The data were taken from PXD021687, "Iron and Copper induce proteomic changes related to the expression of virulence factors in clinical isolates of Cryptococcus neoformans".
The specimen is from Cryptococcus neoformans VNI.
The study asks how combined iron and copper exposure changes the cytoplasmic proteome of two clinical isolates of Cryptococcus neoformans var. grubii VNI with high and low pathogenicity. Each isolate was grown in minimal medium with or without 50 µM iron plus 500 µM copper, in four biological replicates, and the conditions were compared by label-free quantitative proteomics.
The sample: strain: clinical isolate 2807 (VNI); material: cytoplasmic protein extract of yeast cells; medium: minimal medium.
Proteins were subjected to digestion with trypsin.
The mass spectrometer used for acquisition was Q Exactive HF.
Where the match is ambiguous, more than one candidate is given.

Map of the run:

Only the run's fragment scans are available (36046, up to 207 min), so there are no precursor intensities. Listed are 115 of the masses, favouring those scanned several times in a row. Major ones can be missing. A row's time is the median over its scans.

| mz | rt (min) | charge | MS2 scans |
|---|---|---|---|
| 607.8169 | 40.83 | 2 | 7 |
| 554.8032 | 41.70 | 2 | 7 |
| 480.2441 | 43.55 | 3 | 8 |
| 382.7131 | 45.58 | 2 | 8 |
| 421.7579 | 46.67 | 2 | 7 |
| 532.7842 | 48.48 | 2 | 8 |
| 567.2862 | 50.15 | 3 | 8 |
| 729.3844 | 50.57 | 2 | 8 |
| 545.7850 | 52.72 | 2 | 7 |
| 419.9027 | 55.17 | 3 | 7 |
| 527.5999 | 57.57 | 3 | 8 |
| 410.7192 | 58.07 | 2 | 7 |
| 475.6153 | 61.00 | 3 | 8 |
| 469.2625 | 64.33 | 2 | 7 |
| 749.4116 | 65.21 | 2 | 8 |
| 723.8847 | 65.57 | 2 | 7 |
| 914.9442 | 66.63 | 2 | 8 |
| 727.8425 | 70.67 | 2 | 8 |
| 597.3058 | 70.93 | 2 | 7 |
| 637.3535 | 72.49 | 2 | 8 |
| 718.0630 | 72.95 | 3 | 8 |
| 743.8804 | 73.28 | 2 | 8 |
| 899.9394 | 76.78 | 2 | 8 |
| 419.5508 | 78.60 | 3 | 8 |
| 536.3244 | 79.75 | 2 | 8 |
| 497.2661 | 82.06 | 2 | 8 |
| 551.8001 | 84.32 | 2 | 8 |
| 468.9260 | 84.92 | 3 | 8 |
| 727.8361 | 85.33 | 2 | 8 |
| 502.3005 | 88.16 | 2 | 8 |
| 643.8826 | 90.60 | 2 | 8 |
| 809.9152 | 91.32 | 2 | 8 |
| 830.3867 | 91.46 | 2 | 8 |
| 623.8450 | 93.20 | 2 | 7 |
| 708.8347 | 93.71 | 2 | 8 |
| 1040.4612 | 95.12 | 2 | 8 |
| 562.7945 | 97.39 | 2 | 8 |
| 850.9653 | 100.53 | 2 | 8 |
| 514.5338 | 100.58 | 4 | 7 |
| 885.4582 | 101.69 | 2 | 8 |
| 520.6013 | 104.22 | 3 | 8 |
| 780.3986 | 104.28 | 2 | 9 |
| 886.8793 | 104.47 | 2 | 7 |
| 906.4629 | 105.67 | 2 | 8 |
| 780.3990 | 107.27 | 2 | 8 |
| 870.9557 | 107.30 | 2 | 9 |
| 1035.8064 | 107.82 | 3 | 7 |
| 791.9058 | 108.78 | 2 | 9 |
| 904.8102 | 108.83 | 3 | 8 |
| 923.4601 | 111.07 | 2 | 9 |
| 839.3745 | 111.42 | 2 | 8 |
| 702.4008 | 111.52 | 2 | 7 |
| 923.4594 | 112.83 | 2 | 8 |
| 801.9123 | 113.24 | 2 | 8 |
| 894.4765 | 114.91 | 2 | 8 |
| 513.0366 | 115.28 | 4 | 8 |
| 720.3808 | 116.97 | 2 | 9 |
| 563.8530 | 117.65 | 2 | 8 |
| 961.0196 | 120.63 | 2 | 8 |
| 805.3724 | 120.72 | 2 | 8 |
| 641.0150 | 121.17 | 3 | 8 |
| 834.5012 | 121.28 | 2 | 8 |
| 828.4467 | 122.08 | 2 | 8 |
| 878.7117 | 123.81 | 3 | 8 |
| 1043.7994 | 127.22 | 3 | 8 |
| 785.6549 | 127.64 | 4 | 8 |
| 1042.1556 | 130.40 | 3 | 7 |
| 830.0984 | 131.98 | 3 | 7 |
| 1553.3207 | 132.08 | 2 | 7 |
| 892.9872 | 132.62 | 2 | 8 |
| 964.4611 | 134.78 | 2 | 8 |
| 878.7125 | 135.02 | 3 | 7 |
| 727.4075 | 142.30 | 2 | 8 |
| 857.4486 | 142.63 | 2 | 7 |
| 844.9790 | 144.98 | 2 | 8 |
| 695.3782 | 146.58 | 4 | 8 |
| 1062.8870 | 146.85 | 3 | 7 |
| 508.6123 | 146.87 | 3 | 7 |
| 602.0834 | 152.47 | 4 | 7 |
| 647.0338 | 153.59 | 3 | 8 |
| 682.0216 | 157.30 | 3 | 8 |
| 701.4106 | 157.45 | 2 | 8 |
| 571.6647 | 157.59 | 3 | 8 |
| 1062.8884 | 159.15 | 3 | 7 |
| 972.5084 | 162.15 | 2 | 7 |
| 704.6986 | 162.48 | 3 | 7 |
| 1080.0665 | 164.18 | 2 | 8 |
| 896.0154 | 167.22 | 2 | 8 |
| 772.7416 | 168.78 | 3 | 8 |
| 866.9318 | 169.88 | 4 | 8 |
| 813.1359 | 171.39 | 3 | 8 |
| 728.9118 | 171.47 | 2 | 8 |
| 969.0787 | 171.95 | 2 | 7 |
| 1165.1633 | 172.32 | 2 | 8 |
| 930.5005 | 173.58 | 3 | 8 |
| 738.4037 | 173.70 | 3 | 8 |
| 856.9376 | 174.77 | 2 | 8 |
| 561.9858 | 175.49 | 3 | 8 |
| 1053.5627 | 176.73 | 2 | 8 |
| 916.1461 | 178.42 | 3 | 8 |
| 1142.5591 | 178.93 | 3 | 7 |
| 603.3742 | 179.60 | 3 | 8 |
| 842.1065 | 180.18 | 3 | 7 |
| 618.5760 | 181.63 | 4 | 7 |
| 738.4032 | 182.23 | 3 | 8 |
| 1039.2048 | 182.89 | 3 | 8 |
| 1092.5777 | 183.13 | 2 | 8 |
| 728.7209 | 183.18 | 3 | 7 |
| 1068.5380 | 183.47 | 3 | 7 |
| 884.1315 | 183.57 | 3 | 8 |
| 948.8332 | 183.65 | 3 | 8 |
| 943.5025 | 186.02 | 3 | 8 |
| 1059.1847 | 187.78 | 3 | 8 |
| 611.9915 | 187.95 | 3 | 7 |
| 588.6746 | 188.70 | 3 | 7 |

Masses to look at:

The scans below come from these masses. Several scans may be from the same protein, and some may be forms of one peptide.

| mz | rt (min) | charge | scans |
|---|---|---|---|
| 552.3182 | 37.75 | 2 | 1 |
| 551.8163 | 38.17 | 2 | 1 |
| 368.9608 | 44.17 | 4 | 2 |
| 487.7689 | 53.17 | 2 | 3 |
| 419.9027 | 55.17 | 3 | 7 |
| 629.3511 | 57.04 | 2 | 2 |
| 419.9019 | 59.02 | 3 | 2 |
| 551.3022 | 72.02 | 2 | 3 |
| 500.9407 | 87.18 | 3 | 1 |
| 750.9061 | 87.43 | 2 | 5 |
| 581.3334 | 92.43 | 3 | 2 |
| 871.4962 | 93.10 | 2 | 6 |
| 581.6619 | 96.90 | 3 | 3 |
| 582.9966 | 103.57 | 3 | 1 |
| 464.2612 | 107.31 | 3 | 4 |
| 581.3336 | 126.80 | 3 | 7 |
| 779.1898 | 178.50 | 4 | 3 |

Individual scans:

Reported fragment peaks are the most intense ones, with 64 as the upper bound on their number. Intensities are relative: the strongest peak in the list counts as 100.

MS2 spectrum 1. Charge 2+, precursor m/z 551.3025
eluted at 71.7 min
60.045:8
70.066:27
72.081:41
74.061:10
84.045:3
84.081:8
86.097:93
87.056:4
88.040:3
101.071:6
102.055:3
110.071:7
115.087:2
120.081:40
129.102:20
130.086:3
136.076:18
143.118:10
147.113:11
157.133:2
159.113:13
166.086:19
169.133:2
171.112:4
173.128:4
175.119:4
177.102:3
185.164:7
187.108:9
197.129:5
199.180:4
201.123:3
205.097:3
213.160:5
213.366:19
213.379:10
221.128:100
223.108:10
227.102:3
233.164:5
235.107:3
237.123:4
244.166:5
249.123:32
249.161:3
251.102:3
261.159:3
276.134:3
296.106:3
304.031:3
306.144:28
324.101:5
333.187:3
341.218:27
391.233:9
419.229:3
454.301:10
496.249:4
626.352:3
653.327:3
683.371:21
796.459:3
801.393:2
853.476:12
Matched peaks: 147.113 y1, 244.166 y2, 341.218 y3, 454.301 y4, 626.352 y6, 683.371 y7, 796.459 y8, 853.476 y9, 249.123 b2, 306.144 b3, 419.229 b4, 129.102 y1-H2O, 130.086 y1-NH3, 333.187 y7-H2O²⁺, 74.061 a1, 221.128 a2, 391.233 a4, 143.118 GI-CO internal, 171.112 GI internal, 177.102 FG-CO internal, 205.097 FG internal, 70.066 P immonium, 84.081 K-NH3 immonium, 86.097 L/I immonium, 88.040 D immonium, 120.081 F immonium
Peptide call: TFGIGGDLPPK
Chance of being right: 99%
Also possible: none in contention
From: 60S ribosomal protein L8 (CNAG_05555, J9VX05)

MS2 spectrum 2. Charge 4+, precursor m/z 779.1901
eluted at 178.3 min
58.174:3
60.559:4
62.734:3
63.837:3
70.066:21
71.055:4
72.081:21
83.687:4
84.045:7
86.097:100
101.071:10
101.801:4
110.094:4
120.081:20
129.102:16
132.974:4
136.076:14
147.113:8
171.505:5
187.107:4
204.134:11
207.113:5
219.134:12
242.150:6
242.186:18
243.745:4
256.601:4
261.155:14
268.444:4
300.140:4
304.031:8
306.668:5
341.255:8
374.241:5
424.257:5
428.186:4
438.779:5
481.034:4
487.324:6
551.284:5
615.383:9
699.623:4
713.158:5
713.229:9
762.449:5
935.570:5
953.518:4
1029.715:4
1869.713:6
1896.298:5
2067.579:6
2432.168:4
Matched peaks: 147.113 y1, 261.155 y2, 374.241 y3, 487.324 y4, 615.383 y5, 762.449 y6, 242.186 b2, 341.255 b3, 129.102 y1-H2O, 242.150 QL internal, 70.066 P immonium, 72.081 V immonium, 84.045 Q-NH3 immonium, 86.097 L/I immonium, 101.071 Q immonium, 120.081 F immonium
Peptide call: LKVPPAIAQFSNTLDKNTATQLFQLLNK
Chance of being right: 90%
Also possible: none in contention
From: 60S ribosomal protein L8 (CNAG_05555, J9VX05)

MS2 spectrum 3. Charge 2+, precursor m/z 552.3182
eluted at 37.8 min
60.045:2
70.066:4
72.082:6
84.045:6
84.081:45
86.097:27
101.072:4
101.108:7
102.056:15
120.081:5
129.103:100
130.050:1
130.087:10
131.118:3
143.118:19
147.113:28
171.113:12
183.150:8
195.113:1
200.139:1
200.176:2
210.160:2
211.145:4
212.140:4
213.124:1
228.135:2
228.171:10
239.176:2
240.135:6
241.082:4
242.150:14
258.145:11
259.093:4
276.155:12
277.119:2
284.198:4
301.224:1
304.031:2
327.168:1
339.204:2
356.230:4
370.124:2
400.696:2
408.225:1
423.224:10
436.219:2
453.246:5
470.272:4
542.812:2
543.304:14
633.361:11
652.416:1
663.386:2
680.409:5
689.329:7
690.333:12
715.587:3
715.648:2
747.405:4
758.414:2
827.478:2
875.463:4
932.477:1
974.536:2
Matched peaks: 147.113 y1, 276.155 y2, 423.224 y3, 633.361 y5, 747.405 y6, 875.463 y7, 974.536 y8, 228.171 b2, 356.230 b3, 470.272 b4, 680.409 b6, 827.478 b7, 129.103 y1-H2O, 130.087 y1-NH3, 258.145 y2-H2O, 210.160 b2-H2O, 211.145 b2-NH3, 339.204 b3-NH3, 453.246 b4-NH3, 663.386 b6-NH3, 101.108 a1, 200.176 a2, 652.416 a6, 542.812 prec-H2O²⁺, 543.304 prec-NH3²⁺, 70.066 P immonium, 72.082 V immonium, 84.045 E-H2O immonium, 84.081 K-NH3 immonium, 86.097 L/I immonium, 101.072 Q immonium, 102.056 E immonium, 120.081 F immonium
Peptide call: KVQNPLFEK picked at isotope +1
Chance of being right: 99%
Also possible: none in contention
From: 60S ribosomal protein L8 (CNAG_05555, J9VX05)

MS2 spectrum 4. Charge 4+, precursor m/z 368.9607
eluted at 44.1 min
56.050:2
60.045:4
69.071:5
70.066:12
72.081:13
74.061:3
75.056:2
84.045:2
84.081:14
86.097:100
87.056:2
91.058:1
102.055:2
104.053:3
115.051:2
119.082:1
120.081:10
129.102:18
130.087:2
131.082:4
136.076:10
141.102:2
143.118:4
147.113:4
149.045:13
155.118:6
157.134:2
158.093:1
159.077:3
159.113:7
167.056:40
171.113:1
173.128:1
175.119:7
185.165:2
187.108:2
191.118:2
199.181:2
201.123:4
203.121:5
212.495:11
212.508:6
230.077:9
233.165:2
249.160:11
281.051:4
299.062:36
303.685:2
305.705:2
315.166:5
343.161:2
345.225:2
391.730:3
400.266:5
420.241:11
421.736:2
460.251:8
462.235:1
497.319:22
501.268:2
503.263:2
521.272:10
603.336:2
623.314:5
Matched peaks: 175.119 y1, 400.266 y3, 497.319 y4, 249.160 y4²⁺, 305.705 y5²⁺, 391.730 y7²⁺, 420.241 y8²⁺, 521.272 b5, 158.093 y1-NH3, 503.263 b5-H2O, 60.045 a1, 87.056 GG-CO internal, 115.051 GG internal, 143.118 GI-CO internal, 171.113 GI internal, 230.077 GGD internal, 343.161 IGGD internal, 70.066 P immonium, 74.061 T immonium, 84.081 K-NH3 immonium, 86.097 L/I immonium, 120.081 F immonium
Peptide call: SKTFGIGGDLPPKR
Chance of being right: 99%
Also possible: none in contention
From: 60S ribosomal protein L8 (CNAG_05555, J9VX05)

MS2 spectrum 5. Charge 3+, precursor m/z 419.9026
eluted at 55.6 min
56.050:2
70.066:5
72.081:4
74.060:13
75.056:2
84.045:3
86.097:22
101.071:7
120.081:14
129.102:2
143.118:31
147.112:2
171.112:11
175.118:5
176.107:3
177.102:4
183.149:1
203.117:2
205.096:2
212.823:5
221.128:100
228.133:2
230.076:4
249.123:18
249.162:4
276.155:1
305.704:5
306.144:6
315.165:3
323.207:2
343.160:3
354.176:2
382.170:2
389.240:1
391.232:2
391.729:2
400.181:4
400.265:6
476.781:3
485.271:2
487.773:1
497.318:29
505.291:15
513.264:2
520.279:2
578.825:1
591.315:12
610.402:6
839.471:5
Compared with scan 1, the neutral mass is about 156.10 Da heavier. The peaks in common include scan 1's b2 and b3. Moved by the same mass: that scan's y2 to 400.265 (y3 here), y3 to 497.318 (y4 here), y4 to 610.402 (y5 here), y7 to 839.471 (y8 here).
Matched peaks: 175.118 y1, 400.265 y3, 497.318 y4, 249.162 y4²⁺, 610.402 y5, 305.704 y5²⁺, 391.729 y7²⁺, 839.471 y8, 476.781 y9²⁺, 505.291 y10²⁺, 578.825 y11²⁺, 249.123 b2, 306.144 b3, 74.060 a1, 221.128 a2, 143.118 GI-CO internal, 171.112 GI internal, 177.102 FG-CO internal, 205.096 FG internal, 228.133 GIG internal, 230.076 GGD internal, 323.207 PPK internal, 343.160 IGGD internal, 70.066 P immonium, 86.097 L/I immonium, 120.081 F immonium
Peptide call: TFGIGGDLPPKR
Chance of being right: 99%
Also possible: none in contention
From: 60S ribosomal protein L8 (CNAG_05555, J9VX05)

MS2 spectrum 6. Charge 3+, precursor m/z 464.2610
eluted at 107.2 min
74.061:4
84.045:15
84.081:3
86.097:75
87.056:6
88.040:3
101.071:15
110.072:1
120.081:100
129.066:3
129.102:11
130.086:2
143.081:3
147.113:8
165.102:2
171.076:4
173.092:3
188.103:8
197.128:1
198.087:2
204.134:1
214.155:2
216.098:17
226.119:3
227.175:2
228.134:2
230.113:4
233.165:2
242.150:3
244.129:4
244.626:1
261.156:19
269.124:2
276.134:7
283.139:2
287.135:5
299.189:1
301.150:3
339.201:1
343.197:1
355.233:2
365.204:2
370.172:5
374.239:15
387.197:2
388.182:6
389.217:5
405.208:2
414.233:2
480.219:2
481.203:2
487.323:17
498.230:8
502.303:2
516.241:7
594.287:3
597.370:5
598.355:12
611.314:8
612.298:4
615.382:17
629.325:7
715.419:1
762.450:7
Relative to scan 2, this peptide measures about 1722.97 Da lighter. The peaks in common include scan 2's y1, y2, y3, y4, y5 and y6.
Matched peaks: 147.113 y1, 74.061 y1²⁺, 261.156 y2, 374.239 y3, 487.323 y4, 615.382 y5, 762.450 y6, 502.303 y8²⁺, 216.098 b2, 287.135 b3, 388.182 b4, 516.241 b5, 629.325 b6, 129.102 y1-H2O, 130.086 y1-NH3, 244.129 y2-NH3, 598.355 y5-NH3, 198.087 b2-H2O, 269.124 b3-H2O, 370.172 b4-H2O, 498.230 b5-H2O, 611.314 b6-H2O, 612.298 b6-NH3, 87.056 a1, 188.103 a2, 173.092 TA internal, 214.155 QL-CO internal, 227.175 LL internal, 228.134 LN internal, 230.113 TQ internal, 242.150 QL internal, 276.134 FQ internal, 283.139 ATQ-H2O internal, 301.150 ATQ internal, 343.197 TQL internal, 355.233 QLL internal, 389.217 QLF internal, 414.233 ATQL internal, 84.045 Q-NH3 immonium, 84.081 K-NH3 immonium, 86.097 L/I immonium, 101.071 Q immonium, 120.081 F immonium
Peptide call: NTATQLFQLLNK
Chance of being right: 99%
Also possible: none in contention
From: 60S ribosomal protein L8 (CNAG_05555, J9VX05)

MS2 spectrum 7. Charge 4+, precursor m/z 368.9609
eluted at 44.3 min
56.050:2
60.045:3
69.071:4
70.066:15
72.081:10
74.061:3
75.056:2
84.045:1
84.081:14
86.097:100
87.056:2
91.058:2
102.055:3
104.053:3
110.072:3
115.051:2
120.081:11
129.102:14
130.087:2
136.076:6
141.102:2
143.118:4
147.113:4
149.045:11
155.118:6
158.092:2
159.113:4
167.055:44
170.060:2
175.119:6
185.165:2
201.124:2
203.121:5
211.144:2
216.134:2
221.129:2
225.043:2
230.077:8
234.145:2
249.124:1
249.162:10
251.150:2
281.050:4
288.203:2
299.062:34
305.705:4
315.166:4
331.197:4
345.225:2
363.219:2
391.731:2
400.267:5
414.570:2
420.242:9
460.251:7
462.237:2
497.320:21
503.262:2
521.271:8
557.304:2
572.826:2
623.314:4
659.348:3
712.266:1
The same precursor as scan 4 and at about the same time. Recurring here: that scan's b5, y1, y3, y4, y4²⁺, y5²⁺, y7²⁺ and y8²⁺.
Matched peaks: 175.119 y1, 400.267 y3, 497.320 y4, 249.162 y4²⁺, 305.705 y5²⁺, 363.219 y6²⁺, 391.731 y7²⁺, 420.242 y8²⁺, 216.134 b2, 521.271 b5, 158.092 y1-NH3, 503.262 b5-H2O, 60.045 a1, 87.056 GG-CO internal, 115.051 GG internal, 211.144 LP internal, 221.129 TF-CO internal, 230.077 GGD internal, 249.124 TF internal, 70.066 P immonium, 74.061 T immonium, 84.081 K-NH3 immonium, 86.097 L/I immonium, 120.081 F immonium
Peptide call: SKTFGIGGDLPPKR
Chance of being right: 99%
Also possible: none in contention
From: 60S ribosomal protein L8 (CNAG_05555, J9VX05)

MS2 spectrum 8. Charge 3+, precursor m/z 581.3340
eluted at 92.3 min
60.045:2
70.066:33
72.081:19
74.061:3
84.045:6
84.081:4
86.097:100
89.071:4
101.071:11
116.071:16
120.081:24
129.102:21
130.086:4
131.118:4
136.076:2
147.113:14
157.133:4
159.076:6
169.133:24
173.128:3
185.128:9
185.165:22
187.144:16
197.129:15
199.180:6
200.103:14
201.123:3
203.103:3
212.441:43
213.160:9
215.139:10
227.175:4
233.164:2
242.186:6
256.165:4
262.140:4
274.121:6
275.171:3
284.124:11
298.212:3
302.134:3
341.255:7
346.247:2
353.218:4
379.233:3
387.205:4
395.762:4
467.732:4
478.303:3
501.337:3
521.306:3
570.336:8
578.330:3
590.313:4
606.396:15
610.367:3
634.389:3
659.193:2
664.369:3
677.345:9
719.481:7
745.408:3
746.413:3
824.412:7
Relative to scan 2, this peptide measures about 1371.75 Da lighter. Recurring here: that scan's b2, b3 and y1.
Matched peaks: 147.113 y1, 74.061 y1²⁺, 262.140 y2, 590.313 y5, 677.345 y6, 824.412 y7, 242.186 b2, 341.255 b3, 606.396 b6, 719.481 b7, 395.762 b8²⁺, 129.102 y1-H2O, 130.086 y1-NH3, 467.732 y8-H2O²⁺, 157.133 AI-CO internal, 169.133 VP-CO internal, 185.128 AI internal, 187.144 TL-CO internal, 197.129 VP internal, 200.103 AQ internal, 215.139 TL internal, 256.165 AIA internal, 353.218 PAIA internal, 379.233 PPAI internal, 578.330 PPAIAQ internal, 60.045 S immonium, 70.066 P immonium, 72.081 V immonium, 84.045 Q-NH3 immonium, 84.081 K-NH3 immonium, 86.097 L/I immonium, 101.071 Q immonium, 120.081 F immonium
Peptide call: LKVPPAIAQFSNTLDK
Chance of being right: 99%
Also possible: none in contention
From: 60S ribosomal protein L8 (CNAG_05555, J9VX05)

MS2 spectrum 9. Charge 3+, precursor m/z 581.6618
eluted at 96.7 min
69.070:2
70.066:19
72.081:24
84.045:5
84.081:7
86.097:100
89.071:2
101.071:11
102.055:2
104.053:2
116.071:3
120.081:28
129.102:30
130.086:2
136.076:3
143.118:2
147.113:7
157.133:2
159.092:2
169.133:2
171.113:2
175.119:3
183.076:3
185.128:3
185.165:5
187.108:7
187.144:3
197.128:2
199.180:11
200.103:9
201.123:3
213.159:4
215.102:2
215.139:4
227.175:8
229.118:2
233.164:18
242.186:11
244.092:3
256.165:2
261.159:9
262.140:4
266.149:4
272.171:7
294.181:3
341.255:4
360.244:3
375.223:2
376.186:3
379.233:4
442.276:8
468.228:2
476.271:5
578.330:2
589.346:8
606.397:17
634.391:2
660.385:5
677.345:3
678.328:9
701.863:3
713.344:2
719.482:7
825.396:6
Compared with scan 8, the neutral mass is about 0.98 Da heavier. Recurring here: that scan's b2, b3, b6, b7, y1 and y2. Shifted by that mass: scan 8's y6 to 678.328, y7 to 825.396.
Matched peaks: 147.113 y1, 262.140 y2, 375.223 y3, 476.271 y4, 678.328 y6, 825.396 y7, 701.863 y13²⁺, 242.186 b2, 341.255 b3, 606.397 b6, 719.482 b7, 360.244 b7²⁺, 129.102 y1-H2O, 130.086 y1-NH3, 468.228 y8-H2O²⁺, 157.133 AI-CO internal, 169.133 VP-CO internal, 185.128 AI internal, 187.144 TL-CO internal, 197.128 VP internal, 200.103 AQ internal, 201.123 LD-CO internal, 215.139 TL internal, 229.118 LD internal, 256.165 AIA internal, 266.149 PPA internal, 294.181 VPP internal, 379.233 PPAI internal, 578.330 PPAIAQ internal, 70.066 P immonium, 72.081 V immonium, 84.045 Q-NH3 immonium, 84.081 K-NH3 immonium, 86.097 L/I immonium, 101.071 Q immonium, 120.081 F immonium
Peptide call: LKVPPAIAQFSN[Deamidated]TLDK
Chance of being right: 95%
Also possible: none in contention
From: 60S ribosomal protein L8 (CNAG_05555, J9VX05)

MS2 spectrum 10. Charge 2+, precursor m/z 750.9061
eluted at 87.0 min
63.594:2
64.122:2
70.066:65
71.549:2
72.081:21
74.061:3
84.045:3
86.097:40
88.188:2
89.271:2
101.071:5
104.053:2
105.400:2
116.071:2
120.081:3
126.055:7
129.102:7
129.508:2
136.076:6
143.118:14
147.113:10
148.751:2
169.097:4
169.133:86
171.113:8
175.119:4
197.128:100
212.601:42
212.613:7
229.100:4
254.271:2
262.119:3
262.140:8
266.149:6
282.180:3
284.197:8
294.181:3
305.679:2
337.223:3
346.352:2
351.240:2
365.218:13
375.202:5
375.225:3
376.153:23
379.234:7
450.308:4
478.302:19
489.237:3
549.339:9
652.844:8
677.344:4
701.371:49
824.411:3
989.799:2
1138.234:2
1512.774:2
Relative to scan 8, this peptide measures about 241.18 Da lighter. Shared peaks include scan 8's y1, y2, y6 and y7. Moved by the same mass: that scan's b6 to 365.218 (b4 here), b7 to 478.302 (b5 here).
Matched peaks: 147.113 y1, 262.140 y2, 375.225 y3, 677.344 y6, 824.411 y7, 652.844 y12²⁺, 701.371 y13²⁺, 197.128 b2, 294.181 b3, 365.218 b4, 478.302 b5, 549.339 b6, 129.102 y1-H2O, 169.133 a2, 337.223 a4, 450.308 a5, 169.097 PA internal, 266.149 PPA internal, 282.180 PAI internal, 379.234 PPAI internal, 70.066 P immonium, 72.081 V immonium, 74.061 T immonium, 84.045 Q-NH3 immonium, 86.097 L/I immonium, 101.071 Q immonium, 120.081 F immonium
Peptide call: VPPAIAQFSNTLDK
Chance of being right: 99%
Also possible: none in contention
From: 60S ribosomal protein L8 (CNAG_05555, J9VX05)

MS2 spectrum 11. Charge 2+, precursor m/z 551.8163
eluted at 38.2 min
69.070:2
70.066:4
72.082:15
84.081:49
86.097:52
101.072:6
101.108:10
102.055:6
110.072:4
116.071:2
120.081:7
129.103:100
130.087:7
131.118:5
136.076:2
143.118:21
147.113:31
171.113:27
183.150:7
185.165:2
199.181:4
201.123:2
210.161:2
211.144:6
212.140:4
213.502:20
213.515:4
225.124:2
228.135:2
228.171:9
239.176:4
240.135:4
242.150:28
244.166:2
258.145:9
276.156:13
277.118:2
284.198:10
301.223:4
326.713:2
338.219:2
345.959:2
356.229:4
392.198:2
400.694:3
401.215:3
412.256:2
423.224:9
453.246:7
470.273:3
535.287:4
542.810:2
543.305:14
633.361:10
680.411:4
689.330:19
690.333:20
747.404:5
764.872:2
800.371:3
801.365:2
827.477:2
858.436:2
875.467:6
Matched peaks: 147.113 y1, 276.156 y2, 423.224 y3, 633.361 y5, 747.404 y6, 875.467 y7, 228.171 b2, 356.229 b3, 470.273 b4, 680.411 b6, 827.477 b7, 129.103 y1-H2O, 130.087 y1-NH3, 258.145 y2-H2O, 858.436 y7-NH3, 210.161 b2-H2O, 211.144 b2-NH3, 338.219 b3-H2O, 453.246 b4-NH3, 101.108 a1, 542.810 prec-H2O²⁺, 543.305 prec-NH3²⁺, 70.066 P immonium, 72.082 V immonium, 84.081 K-NH3 immonium, 86.097 L/I immonium, 101.072 Q immonium, 102.055 E immonium, 120.081 F immonium
Peptide call: KVQNPLFEK
Chance of being right: 99%
Also possible: none in contention
From: 60S ribosomal protein L8 (CNAG_05555, J9VX05)
Further peaks fit a co-eluting peptide: AVIQPAENMK [z=2] - 171.113 b2, 284.198 b3, 392.198 y3, 412.256 b4, 689.330 y6

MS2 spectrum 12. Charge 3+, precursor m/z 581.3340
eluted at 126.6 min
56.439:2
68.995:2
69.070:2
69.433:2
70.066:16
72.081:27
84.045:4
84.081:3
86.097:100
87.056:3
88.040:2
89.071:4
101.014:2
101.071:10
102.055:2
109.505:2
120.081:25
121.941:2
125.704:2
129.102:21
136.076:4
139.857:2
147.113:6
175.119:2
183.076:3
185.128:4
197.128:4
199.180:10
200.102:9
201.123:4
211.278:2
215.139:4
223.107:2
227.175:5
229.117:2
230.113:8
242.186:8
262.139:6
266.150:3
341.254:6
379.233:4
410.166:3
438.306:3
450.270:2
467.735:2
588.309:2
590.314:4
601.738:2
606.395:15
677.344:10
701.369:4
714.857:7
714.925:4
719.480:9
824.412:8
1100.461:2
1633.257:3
The same precursor as scan 8, but 34 min later. Shared peaks include that scan's b3, b6, b7, y1, y2, y5, y6 and y7.
Matched peaks: 147.113 y1, 262.139 y2, 590.314 y5, 677.344 y6, 824.412 y7, 701.369 y13²⁺, 242.186 b2, 341.254 b3, 438.306 b4, 606.395 b6, 719.480 b7, 129.102 y1-H2O, 467.735 y8-H2O²⁺, 185.128 AI internal, 197.128 VP internal, 200.102 AQ internal, 201.123 LD-CO internal, 215.139 TL internal, 229.117 LD internal, 266.150 PPA internal, 379.233 PPAI internal, 450.270 PPAIA internal, 70.066 P immonium, 72.081 V immonium, 84.045 Q-NH3 immonium, 84.081 K-NH3 immonium, 86.097 L/I immonium, 87.056 N immonium, 88.040 D immonium, 101.071 Q immonium, 120.081 F immonium
Peptide call: LKVPPAIAQFSNTLDK
Chance of being right: 99%
Also possible: none in contention
From: 60S ribosomal protein L8 (CNAG_05555, J9VX05)

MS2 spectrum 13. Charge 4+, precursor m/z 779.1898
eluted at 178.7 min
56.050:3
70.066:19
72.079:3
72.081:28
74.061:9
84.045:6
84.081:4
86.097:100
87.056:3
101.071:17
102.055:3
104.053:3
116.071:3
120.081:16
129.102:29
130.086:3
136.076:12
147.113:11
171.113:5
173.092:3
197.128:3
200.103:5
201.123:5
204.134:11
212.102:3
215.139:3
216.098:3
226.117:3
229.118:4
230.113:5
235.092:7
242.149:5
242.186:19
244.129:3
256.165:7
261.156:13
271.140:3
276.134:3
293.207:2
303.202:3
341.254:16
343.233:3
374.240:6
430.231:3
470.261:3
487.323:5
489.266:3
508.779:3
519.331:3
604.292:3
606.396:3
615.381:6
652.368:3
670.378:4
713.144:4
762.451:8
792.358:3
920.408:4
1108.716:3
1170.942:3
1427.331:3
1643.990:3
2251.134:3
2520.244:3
Same precursor as scan 2 and at about the same time. The peaks in common include that scan's b2, b3, y1, y2, y3, y4, y5 and y6.
Matched peaks: 147.113 y1, 74.061 y1²⁺, 261.156 y2, 374.240 y3, 487.323 y4, 615.381 y5, 762.451 y6, 242.186 b2, 341.254 b3, 606.396 b6, 129.102 y1-H2O, 130.086 y1-NH3, 244.129 y2-NH3, 173.092 TA internal, 197.128 VP internal, 200.103 AQ internal, 201.123 LD-CO internal, 212.102 TQ-H2O internal, 215.139 TL internal, 216.098 NT internal, 229.118 LD internal, 230.113 TQ internal, 242.149 QL internal, 256.165 AIA internal, 276.134 QF internal, 70.066 P immonium, 72.081 V immonium, 84.045 Q-NH3 immonium, 84.081 K-NH3 immonium, 86.097 L/I immonium, 87.056 N immonium, 101.071 Q immonium, 120.081 F immonium
Peptide call: LKVPPAIAQFSNTLDKNTATQLFQLLNK
Chance of being right: 90%
Also possible: none in contention
From: 60S ribosomal protein L8 (CNAG_05555, J9VX05)

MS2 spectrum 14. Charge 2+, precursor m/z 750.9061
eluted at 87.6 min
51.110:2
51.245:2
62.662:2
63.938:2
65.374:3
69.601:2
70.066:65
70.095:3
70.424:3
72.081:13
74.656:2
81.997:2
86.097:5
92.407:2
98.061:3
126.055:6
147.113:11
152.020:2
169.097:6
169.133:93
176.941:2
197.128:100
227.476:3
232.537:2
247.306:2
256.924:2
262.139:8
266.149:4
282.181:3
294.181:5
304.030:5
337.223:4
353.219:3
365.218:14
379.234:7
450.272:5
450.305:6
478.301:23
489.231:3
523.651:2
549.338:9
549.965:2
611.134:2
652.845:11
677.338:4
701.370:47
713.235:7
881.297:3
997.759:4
The same precursor as scan 10. Shared peaks include scan 10's b4, b5, b6, y1, y2, y6, y12²⁺ and y13²⁺.
Matched peaks: 147.113 y1, 262.139 y2, 677.338 y6, 652.845 y12²⁺, 701.370 y13²⁺, 197.128 b2, 294.181 b3, 365.218 b4, 478.301 b5, 549.338 b6, 169.133 a2, 337.223 a4, 450.305 a5, 169.097 PA internal, 266.149 PPA internal, 282.181 PAI internal, 353.219 PAIA internal, 379.234 PPAI internal, 450.272 PPAIA internal, 70.066 P immonium, 72.081 V immonium, 86.097 L/I immonium
Peptide call: VPPAIAQFSNTLDK
Chance of being right: 99%
Also possible: none in contention
From: 60S ribosomal protein L8 (CNAG_05555, J9VX05)

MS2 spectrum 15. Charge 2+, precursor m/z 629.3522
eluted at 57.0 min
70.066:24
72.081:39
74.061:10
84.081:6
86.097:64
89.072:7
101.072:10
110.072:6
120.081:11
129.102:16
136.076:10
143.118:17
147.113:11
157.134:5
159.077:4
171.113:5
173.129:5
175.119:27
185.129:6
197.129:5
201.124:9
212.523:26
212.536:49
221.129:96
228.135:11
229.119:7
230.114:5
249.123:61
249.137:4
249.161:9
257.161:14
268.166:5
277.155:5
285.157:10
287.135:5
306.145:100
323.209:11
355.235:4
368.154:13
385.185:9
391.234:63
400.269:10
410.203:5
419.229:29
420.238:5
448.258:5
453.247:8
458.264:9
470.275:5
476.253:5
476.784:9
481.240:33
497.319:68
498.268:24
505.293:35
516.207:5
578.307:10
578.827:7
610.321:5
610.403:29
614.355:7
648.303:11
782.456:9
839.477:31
The same neutral mass as scan 5, in a different charge state. Recurring here: that scan's y1, y3, y4, y5, y8, y9²⁺, y10²⁺ and y11²⁺.
Matched peaks: 175.119 y1, 400.269 y3, 497.319 y4, 610.403 y5, 782.456 y7, 839.477 y8, 420.238 y8²⁺, 476.784 y9²⁺, 505.293 y10²⁺, 578.827 y11²⁺, 249.123 b2, 306.145 b3, 419.229 b4, 476.253 b5, 648.303 b7, 74.061 a1, 221.129 a2, 391.234 a4, 448.258 a5, 143.118 GI-CO internal, 171.113 GI internal, 201.124 DL-CO internal, 228.135 GIG internal, 229.119 DL internal, 285.157 GIGG internal, 323.209 PPK internal, 70.066 P immonium, 84.081 K-NH3 immonium, 86.097 L/I immonium, 120.081 F immonium
Peptide call: TFGIGGDLPPKR
Chance of being right: 99%
Also possible: none in contention
From: 60S ribosomal protein L8 (CNAG_05555, J9VX05)

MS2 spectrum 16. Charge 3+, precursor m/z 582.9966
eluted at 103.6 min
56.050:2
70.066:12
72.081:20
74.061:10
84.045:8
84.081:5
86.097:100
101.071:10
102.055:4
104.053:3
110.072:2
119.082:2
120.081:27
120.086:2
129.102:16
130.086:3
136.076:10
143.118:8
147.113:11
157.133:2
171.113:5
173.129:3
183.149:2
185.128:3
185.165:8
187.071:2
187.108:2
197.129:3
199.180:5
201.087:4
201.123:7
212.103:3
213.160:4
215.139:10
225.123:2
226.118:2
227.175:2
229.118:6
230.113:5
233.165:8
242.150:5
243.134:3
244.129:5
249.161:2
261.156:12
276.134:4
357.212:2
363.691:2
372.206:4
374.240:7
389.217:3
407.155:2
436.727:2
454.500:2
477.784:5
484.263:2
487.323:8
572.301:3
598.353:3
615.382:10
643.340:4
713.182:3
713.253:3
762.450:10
Relative to scan 6, this peptide measures about 356.21 Da heavier. Shared peaks include that scan's y1, y1²⁺, y2, y3, y4, y5 and y6. Moved by the same mass: that scan's b2 to 572.301 (b5 here), b3 to 643.340 (b6 here).
Matched peaks: 147.113 y1, 74.061 y1²⁺, 261.156 y2, 374.240 y3, 487.323 y4, 615.382 y5, 762.450 y6, 229.118 b2, 357.212 b3, 572.301 b5, 643.340 b6, 436.727 b8²⁺, 129.102 y1-H2O, 130.086 y1-NH3, 244.129 y2-NH3, 598.353 y5-NH3, 363.691 b7-H2O²⁺, 484.263 b9-H2O²⁺, 201.123 a2, 199.180 LL-CO internal, 212.103 TQ-H2O internal, 227.175 LL internal, 230.113 TQ internal, 242.150 QL internal, 276.134 FQ internal, 389.217 QLF internal, 84.045 Q-NH3 immonium, 84.081 K-NH3 immonium, 86.097 L/I immonium, 101.071 Q immonium, 120.081 F immonium
Peptide call: LDKNTATQLFQLLNK
Chance of being right: 99%
Also possible: none in contention
From: 60S ribosomal protein L8 (CNAG_05555, J9VX05)

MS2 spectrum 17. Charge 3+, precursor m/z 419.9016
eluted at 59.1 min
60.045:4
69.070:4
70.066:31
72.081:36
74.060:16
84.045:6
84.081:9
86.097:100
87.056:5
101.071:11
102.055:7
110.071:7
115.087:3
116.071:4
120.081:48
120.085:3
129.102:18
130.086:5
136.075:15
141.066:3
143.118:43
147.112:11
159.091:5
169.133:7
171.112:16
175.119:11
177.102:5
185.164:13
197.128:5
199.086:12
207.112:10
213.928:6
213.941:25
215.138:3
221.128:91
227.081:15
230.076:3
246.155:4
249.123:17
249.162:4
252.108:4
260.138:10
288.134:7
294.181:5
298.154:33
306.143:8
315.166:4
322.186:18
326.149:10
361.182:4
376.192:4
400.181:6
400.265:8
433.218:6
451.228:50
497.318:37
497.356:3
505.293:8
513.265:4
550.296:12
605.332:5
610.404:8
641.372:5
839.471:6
Same precursor as scan 5, but 4 min later. The peaks in common include that scan's b3, y1, y3, y4, y4²⁺, y5, y8 and y10²⁺.
Matched peaks: 175.119 y1, 400.265 y3, 497.318 y4, 249.162 y4²⁺, 610.404 y5, 839.471 y8, 505.293 y10²⁺, 249.123 b2, 306.143 b3, 288.134 b3-H2O, 74.060 a1, 221.128 a2, 143.118 GI-CO internal, 171.112 GI internal, 230.076 GGD internal, 70.066 P immonium, 84.081 K-NH3 immonium, 86.097 L/I immonium, 120.081 F immonium
Peptide call: TFGIGGDLPPKR
Chance of being right: 99%
Also possible: none in contention
From: 60S ribosomal protein L8 (CNAG_05555, J9VX05)

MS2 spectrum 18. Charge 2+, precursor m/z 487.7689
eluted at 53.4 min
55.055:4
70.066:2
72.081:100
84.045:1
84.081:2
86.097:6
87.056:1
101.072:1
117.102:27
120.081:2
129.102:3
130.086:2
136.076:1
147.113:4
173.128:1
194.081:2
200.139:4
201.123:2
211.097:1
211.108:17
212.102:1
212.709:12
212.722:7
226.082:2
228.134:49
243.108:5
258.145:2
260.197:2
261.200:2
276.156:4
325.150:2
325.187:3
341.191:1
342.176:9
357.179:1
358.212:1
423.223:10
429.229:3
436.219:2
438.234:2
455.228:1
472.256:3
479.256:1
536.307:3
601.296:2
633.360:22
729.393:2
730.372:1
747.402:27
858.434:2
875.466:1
Compared with scan 11, this peptide measures about 128.09 Da lighter. Recurring here: scan 11's y1, y2, y3, y5, y6 and y7. Moved by the same mass: scan 11's b3 to 228.134 (b2 here), b4 to 342.176 (b3 here).
Matched peaks: 147.113 y1, 276.156 y2, 423.223 y3, 536.307 y4, 633.360 y5, 747.402 y6, 875.466 y7, 438.234 y7²⁺, 228.134 b2, 342.176 b3, 129.102 y1-H2O, 130.086 y1-NH3, 258.145 y2-H2O, 729.393 y6-H2O, 730.372 y6-NH3, 858.434 y7-NH3, 429.229 y7-H2O²⁺, 211.108 b2-NH3, 325.150 b3-NH3, 200.139 a2, 479.256 prec-NH3²⁺, 212.102 NP internal, 243.108 QN internal, 325.187 NPL internal, 358.212 PLF internal, 472.256 NPLF internal, 70.066 P immonium, 72.081 V immonium, 84.045 E-H2O immonium, 84.081 K-NH3 immonium, 86.097 L/I immonium, 87.056 N immonium, 101.072 Q immonium, 120.081 F immonium
Peptide call: VQNPLFEK
Chance of being right: 99%
Also possible: none in contention
From: 60S ribosomal protein L8 (CNAG_05555, J9VX05)

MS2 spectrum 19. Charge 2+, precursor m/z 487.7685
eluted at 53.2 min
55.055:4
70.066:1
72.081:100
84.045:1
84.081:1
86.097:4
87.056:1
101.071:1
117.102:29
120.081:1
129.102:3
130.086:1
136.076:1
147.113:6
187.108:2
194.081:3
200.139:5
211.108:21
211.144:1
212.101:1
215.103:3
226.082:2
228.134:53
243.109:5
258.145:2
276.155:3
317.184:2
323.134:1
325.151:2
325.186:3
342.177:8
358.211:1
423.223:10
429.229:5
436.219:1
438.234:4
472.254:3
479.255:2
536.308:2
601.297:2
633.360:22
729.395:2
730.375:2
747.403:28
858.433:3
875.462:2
Same precursor as scan 18 and at about the same time. Recurring here: scan 18's y1, y2, y3, y4, y5, y6, y7 and y7²⁺.
Matched peaks: 147.113 y1, 276.155 y2, 423.223 y3, 536.308 y4, 633.360 y5, 317.184 y5²⁺, 747.403 y6, 875.462 y7, 438.234 y7²⁺, 228.134 b2, 342.177 b3, 129.102 y1-H2O, 130.086 y1-NH3, 258.145 y2-H2O, 729.395 y6-H2O, 730.375 y6-NH3, 858.433 y7-NH3, 429.229 y7-H2O²⁺, 211.108 b2-NH3, 325.151 b3-NH3, 200.139 a2, 479.255 prec-NH3²⁺, 211.144 PL internal, 212.101 NP internal, 243.109 QN internal, 325.186 NPL internal, 358.211 PLF internal, 472.254 NPLF internal, 70.066 P immonium, 72.081 V immonium, 84.045 E-H2O immonium, 84.081 K-NH3 immonium, 86.097 L/I immonium, 87.056 N immonium, 101.071 Q immonium, 120.081 F immonium
Peptide call: VQNPLFEK
Chance of being right: 99%
Also possible: none in contention
From: 60S ribosomal protein L8 (CNAG_05555, J9VX05)

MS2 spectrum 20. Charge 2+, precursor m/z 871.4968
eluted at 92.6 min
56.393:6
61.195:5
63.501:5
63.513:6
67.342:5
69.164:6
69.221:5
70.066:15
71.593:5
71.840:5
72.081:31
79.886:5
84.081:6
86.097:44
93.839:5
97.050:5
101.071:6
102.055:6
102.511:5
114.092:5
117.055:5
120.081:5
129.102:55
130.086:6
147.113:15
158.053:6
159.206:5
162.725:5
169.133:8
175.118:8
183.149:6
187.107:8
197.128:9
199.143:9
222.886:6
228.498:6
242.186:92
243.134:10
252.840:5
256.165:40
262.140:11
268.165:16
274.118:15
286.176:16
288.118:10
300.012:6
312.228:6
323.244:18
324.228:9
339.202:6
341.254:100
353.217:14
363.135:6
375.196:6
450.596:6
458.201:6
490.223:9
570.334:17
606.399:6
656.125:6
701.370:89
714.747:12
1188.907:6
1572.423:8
Same neutral mass as scan 8, in a different charge state and at about the same time. Shared peaks include scan 8's b2, b3, b6, y1 and y2.
Matched peaks: 147.113 y1, 262.140 y2, 701.370 y13²⁺, 242.186 b2, 341.254 b3, 606.399 b6, 129.102 y1-H2O, 130.086 y1-NH3, 323.244 b3-H2O, 324.228 b3-NH3, 169.133 VP-CO internal, 197.128 VP internal, 256.165 AIA internal, 353.217 PAIA internal, 70.066 P immonium, 72.081 V immonium, 84.081 K-NH3 immonium, 86.097 L/I immonium, 101.071 Q immonium, 120.081 F immonium
Peptide call: LKVPPAIAQFSNTLDK
Chance of being right: 90%
Also possible: none in contention
From: 60S ribosomal protein L8 (CNAG_05555, J9VX05)

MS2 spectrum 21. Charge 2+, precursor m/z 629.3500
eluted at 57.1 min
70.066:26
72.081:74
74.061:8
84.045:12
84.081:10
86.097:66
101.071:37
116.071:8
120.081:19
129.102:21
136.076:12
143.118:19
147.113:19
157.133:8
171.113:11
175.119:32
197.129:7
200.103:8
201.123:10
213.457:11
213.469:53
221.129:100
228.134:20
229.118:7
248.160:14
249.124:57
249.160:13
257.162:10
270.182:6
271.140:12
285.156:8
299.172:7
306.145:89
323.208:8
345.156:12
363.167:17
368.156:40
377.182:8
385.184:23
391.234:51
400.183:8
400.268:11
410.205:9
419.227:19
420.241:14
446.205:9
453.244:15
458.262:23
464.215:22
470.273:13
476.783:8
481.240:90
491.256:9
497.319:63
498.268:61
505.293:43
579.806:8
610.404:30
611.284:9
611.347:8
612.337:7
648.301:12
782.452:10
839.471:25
Same neutral mass as scan 5, in a different charge state, but 2 min later. The peaks in common include that scan's b3, y1, y3, y4, y5, y8, y9²⁺ and y10²⁺.
Matched peaks: 175.119 y1, 400.268 y3, 497.319 y4, 610.404 y5, 782.452 y7, 839.471 y8, 420.241 y8²⁺, 476.783 y9²⁺, 505.293 y10²⁺, 249.124 b2, 306.145 b3, 419.227 b4, 648.301 b7, 74.061 a1, 221.129 a2, 391.234 a4, 143.118 GI-CO internal, 171.113 GI internal, 201.123 DL-CO internal, 228.134 GIG internal, 229.118 DL internal, 285.156 GIGG internal, 323.208 PPK internal, 70.066 P immonium, 84.081 K-NH3 immonium, 86.097 L/I immonium, 120.081 F immonium
Peptide call: TFGIGGDLPPKR
Chance of being right: 99%
Also possible: none in contention
From: 60S ribosomal protein L8 (CNAG_05555, J9VX05)

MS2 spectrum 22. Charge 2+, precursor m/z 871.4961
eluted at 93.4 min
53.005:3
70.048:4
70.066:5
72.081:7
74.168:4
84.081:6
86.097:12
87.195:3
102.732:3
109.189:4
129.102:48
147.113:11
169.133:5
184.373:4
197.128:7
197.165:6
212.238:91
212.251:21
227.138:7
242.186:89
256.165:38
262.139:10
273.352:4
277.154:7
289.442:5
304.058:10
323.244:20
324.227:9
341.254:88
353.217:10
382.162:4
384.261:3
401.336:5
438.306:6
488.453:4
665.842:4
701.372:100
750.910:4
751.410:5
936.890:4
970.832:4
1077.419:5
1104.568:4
The same precursor as scan 20. Shared peaks include scan 20's b2, b3, y1, y2 and y13²⁺.
Matched peaks: 147.113 y1, 262.139 y2, 701.372 y13²⁺, 750.910 y14²⁺, 242.186 b2, 341.254 b3, 438.306 b4, 129.102 y1-H2O, 323.244 b3-H2O, 324.227 b3-NH3, 169.133 VP-CO internal, 197.128 VP internal, 256.165 AIA internal, 353.217 PAIA internal, 70.066 P immonium, 72.081 V immonium, 84.081 K-NH3 immonium, 86.097 L/I immonium, 751.410 y14²⁺ iso1
Peptide call: LKVPPAIAQFSNTLDK
Chance of being right: 90%
Also possible: none in contention
From: 60S ribosomal protein L8 (CNAG_05555, J9VX05)

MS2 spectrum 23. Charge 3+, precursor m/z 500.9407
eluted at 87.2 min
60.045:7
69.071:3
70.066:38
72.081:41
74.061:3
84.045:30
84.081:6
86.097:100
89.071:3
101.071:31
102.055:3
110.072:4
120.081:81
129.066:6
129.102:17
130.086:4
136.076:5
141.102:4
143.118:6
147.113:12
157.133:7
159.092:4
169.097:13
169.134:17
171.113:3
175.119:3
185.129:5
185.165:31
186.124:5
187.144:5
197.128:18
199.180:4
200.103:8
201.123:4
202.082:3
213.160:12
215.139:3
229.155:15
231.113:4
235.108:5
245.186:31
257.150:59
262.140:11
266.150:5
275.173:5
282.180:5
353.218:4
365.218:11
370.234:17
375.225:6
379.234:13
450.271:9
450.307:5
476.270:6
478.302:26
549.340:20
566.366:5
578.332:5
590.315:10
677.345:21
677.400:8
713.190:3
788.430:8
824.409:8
The same neutral mass as scan 10, at another charge and at about the same time. Shared peaks include scan 10's b4, b5, b6, y1, y2, y3, y6 and y7.
Matched peaks: 147.113 y1, 74.061 y1²⁺, 262.140 y2, 375.225 y3, 476.270 y4, 590.315 y5, 677.345 y6, 824.409 y7, 197.128 b2, 365.218 b4, 478.302 b5, 549.340 b6, 677.400 b7, 129.102 y1-H2O, 130.086 y1-NH3, 169.134 a2, 450.307 a5, 141.102 PA-CO internal, 157.133 AI-CO internal, 169.097 PA internal, 185.129 AI internal, 187.144 TL-CO internal, 200.103 AQ internal, 202.082 SN internal, 215.139 TL internal, 235.108 FS internal, 266.150 PPA internal, 282.180 PAI internal, 353.218 PAIA internal, 379.234 PPAI internal, 450.271 PPAIA internal, 578.332 PPAIAQ internal, 60.045 S immonium, 70.066 P immonium, 72.081 V immonium, 84.045 Q-NH3 immonium, 84.081 K-NH3 immonium, 86.097 L/I immonium, 101.071 Q immonium, 120.081 F immonium
Peptide call: VPPAIAQFSNTLDK
Chance of being right: 99%
Also possible: none in contention
From: 60S ribosomal protein L8 (CNAG_05555, J9VX05)

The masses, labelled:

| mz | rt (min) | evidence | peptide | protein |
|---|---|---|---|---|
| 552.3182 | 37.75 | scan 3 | KVQNPLFEK picked at isotope +1 | 60S ribosomal protein L8 (J9VX05) |
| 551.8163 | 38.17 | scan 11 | KVQNPLFEK | 60S ribosomal protein L8 (J9VX05) |
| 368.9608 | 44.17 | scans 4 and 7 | SKTFGIGGDLPPKR | 60S ribosomal protein L8 (J9VX05) |
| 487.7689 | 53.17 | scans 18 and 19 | VQNPLFEK | 60S ribosomal protein L8 (J9VX05) |
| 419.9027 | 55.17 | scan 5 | TFGIGGDLPPKR | 60S ribosomal protein L8 (J9VX05) |
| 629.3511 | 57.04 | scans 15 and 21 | TFGIGGDLPPKR | 60S ribosomal protein L8 (J9VX05) |
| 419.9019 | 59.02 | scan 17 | TFGIGGDLPPKR | 60S ribosomal protein L8 (J9VX05) |
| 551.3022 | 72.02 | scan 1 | TFGIGGDLPPK | 60S ribosomal protein L8 (J9VX05) |
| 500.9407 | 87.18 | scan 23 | VPPAIAQFSNTLDK | 60S ribosomal protein L8 (J9VX05) |
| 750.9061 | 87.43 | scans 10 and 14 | VPPAIAQFSNTLDK | 60S ribosomal protein L8 (J9VX05) |
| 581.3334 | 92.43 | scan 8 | LKVPPAIAQFSNTLDK | 60S ribosomal protein L8 (J9VX05) |
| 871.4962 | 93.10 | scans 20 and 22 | LKVPPAIAQFSNTLDK | 60S ribosomal protein L8 (J9VX05) |
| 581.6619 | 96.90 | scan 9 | LKVPPAIAQFSN[Deamidated]TLDK | 60S ribosomal protein L8 (J9VX05) |
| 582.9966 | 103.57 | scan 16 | LDKNTATQLFQLLNK | 60S ribosomal protein L8 (J9VX05) |
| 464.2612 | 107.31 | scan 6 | NTATQLFQLLNK | 60S ribosomal protein L8 (J9VX05) |
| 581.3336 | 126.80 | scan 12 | LKVPPAIAQFSNTLDK | 60S ribosomal protein L8 (J9VX05) |
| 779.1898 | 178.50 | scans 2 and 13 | LKVPPAIAQFSNTLDKNTATQLFQLLNK | 60S ribosomal protein L8 (J9VX05) |

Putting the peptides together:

- Scans 1, 2, 3, 4, 5, 6, 7, 8, 9, 10, 11, 12, 13, 14, 15, 16, 17, 18, 19, 20, 21, 22 and 23: 10 peptides of 60S ribosomal protein L8 (CNAG_05555, J9VX05). These scans cover residues 21-29, 31-44 and 69-96 of its 266 residues.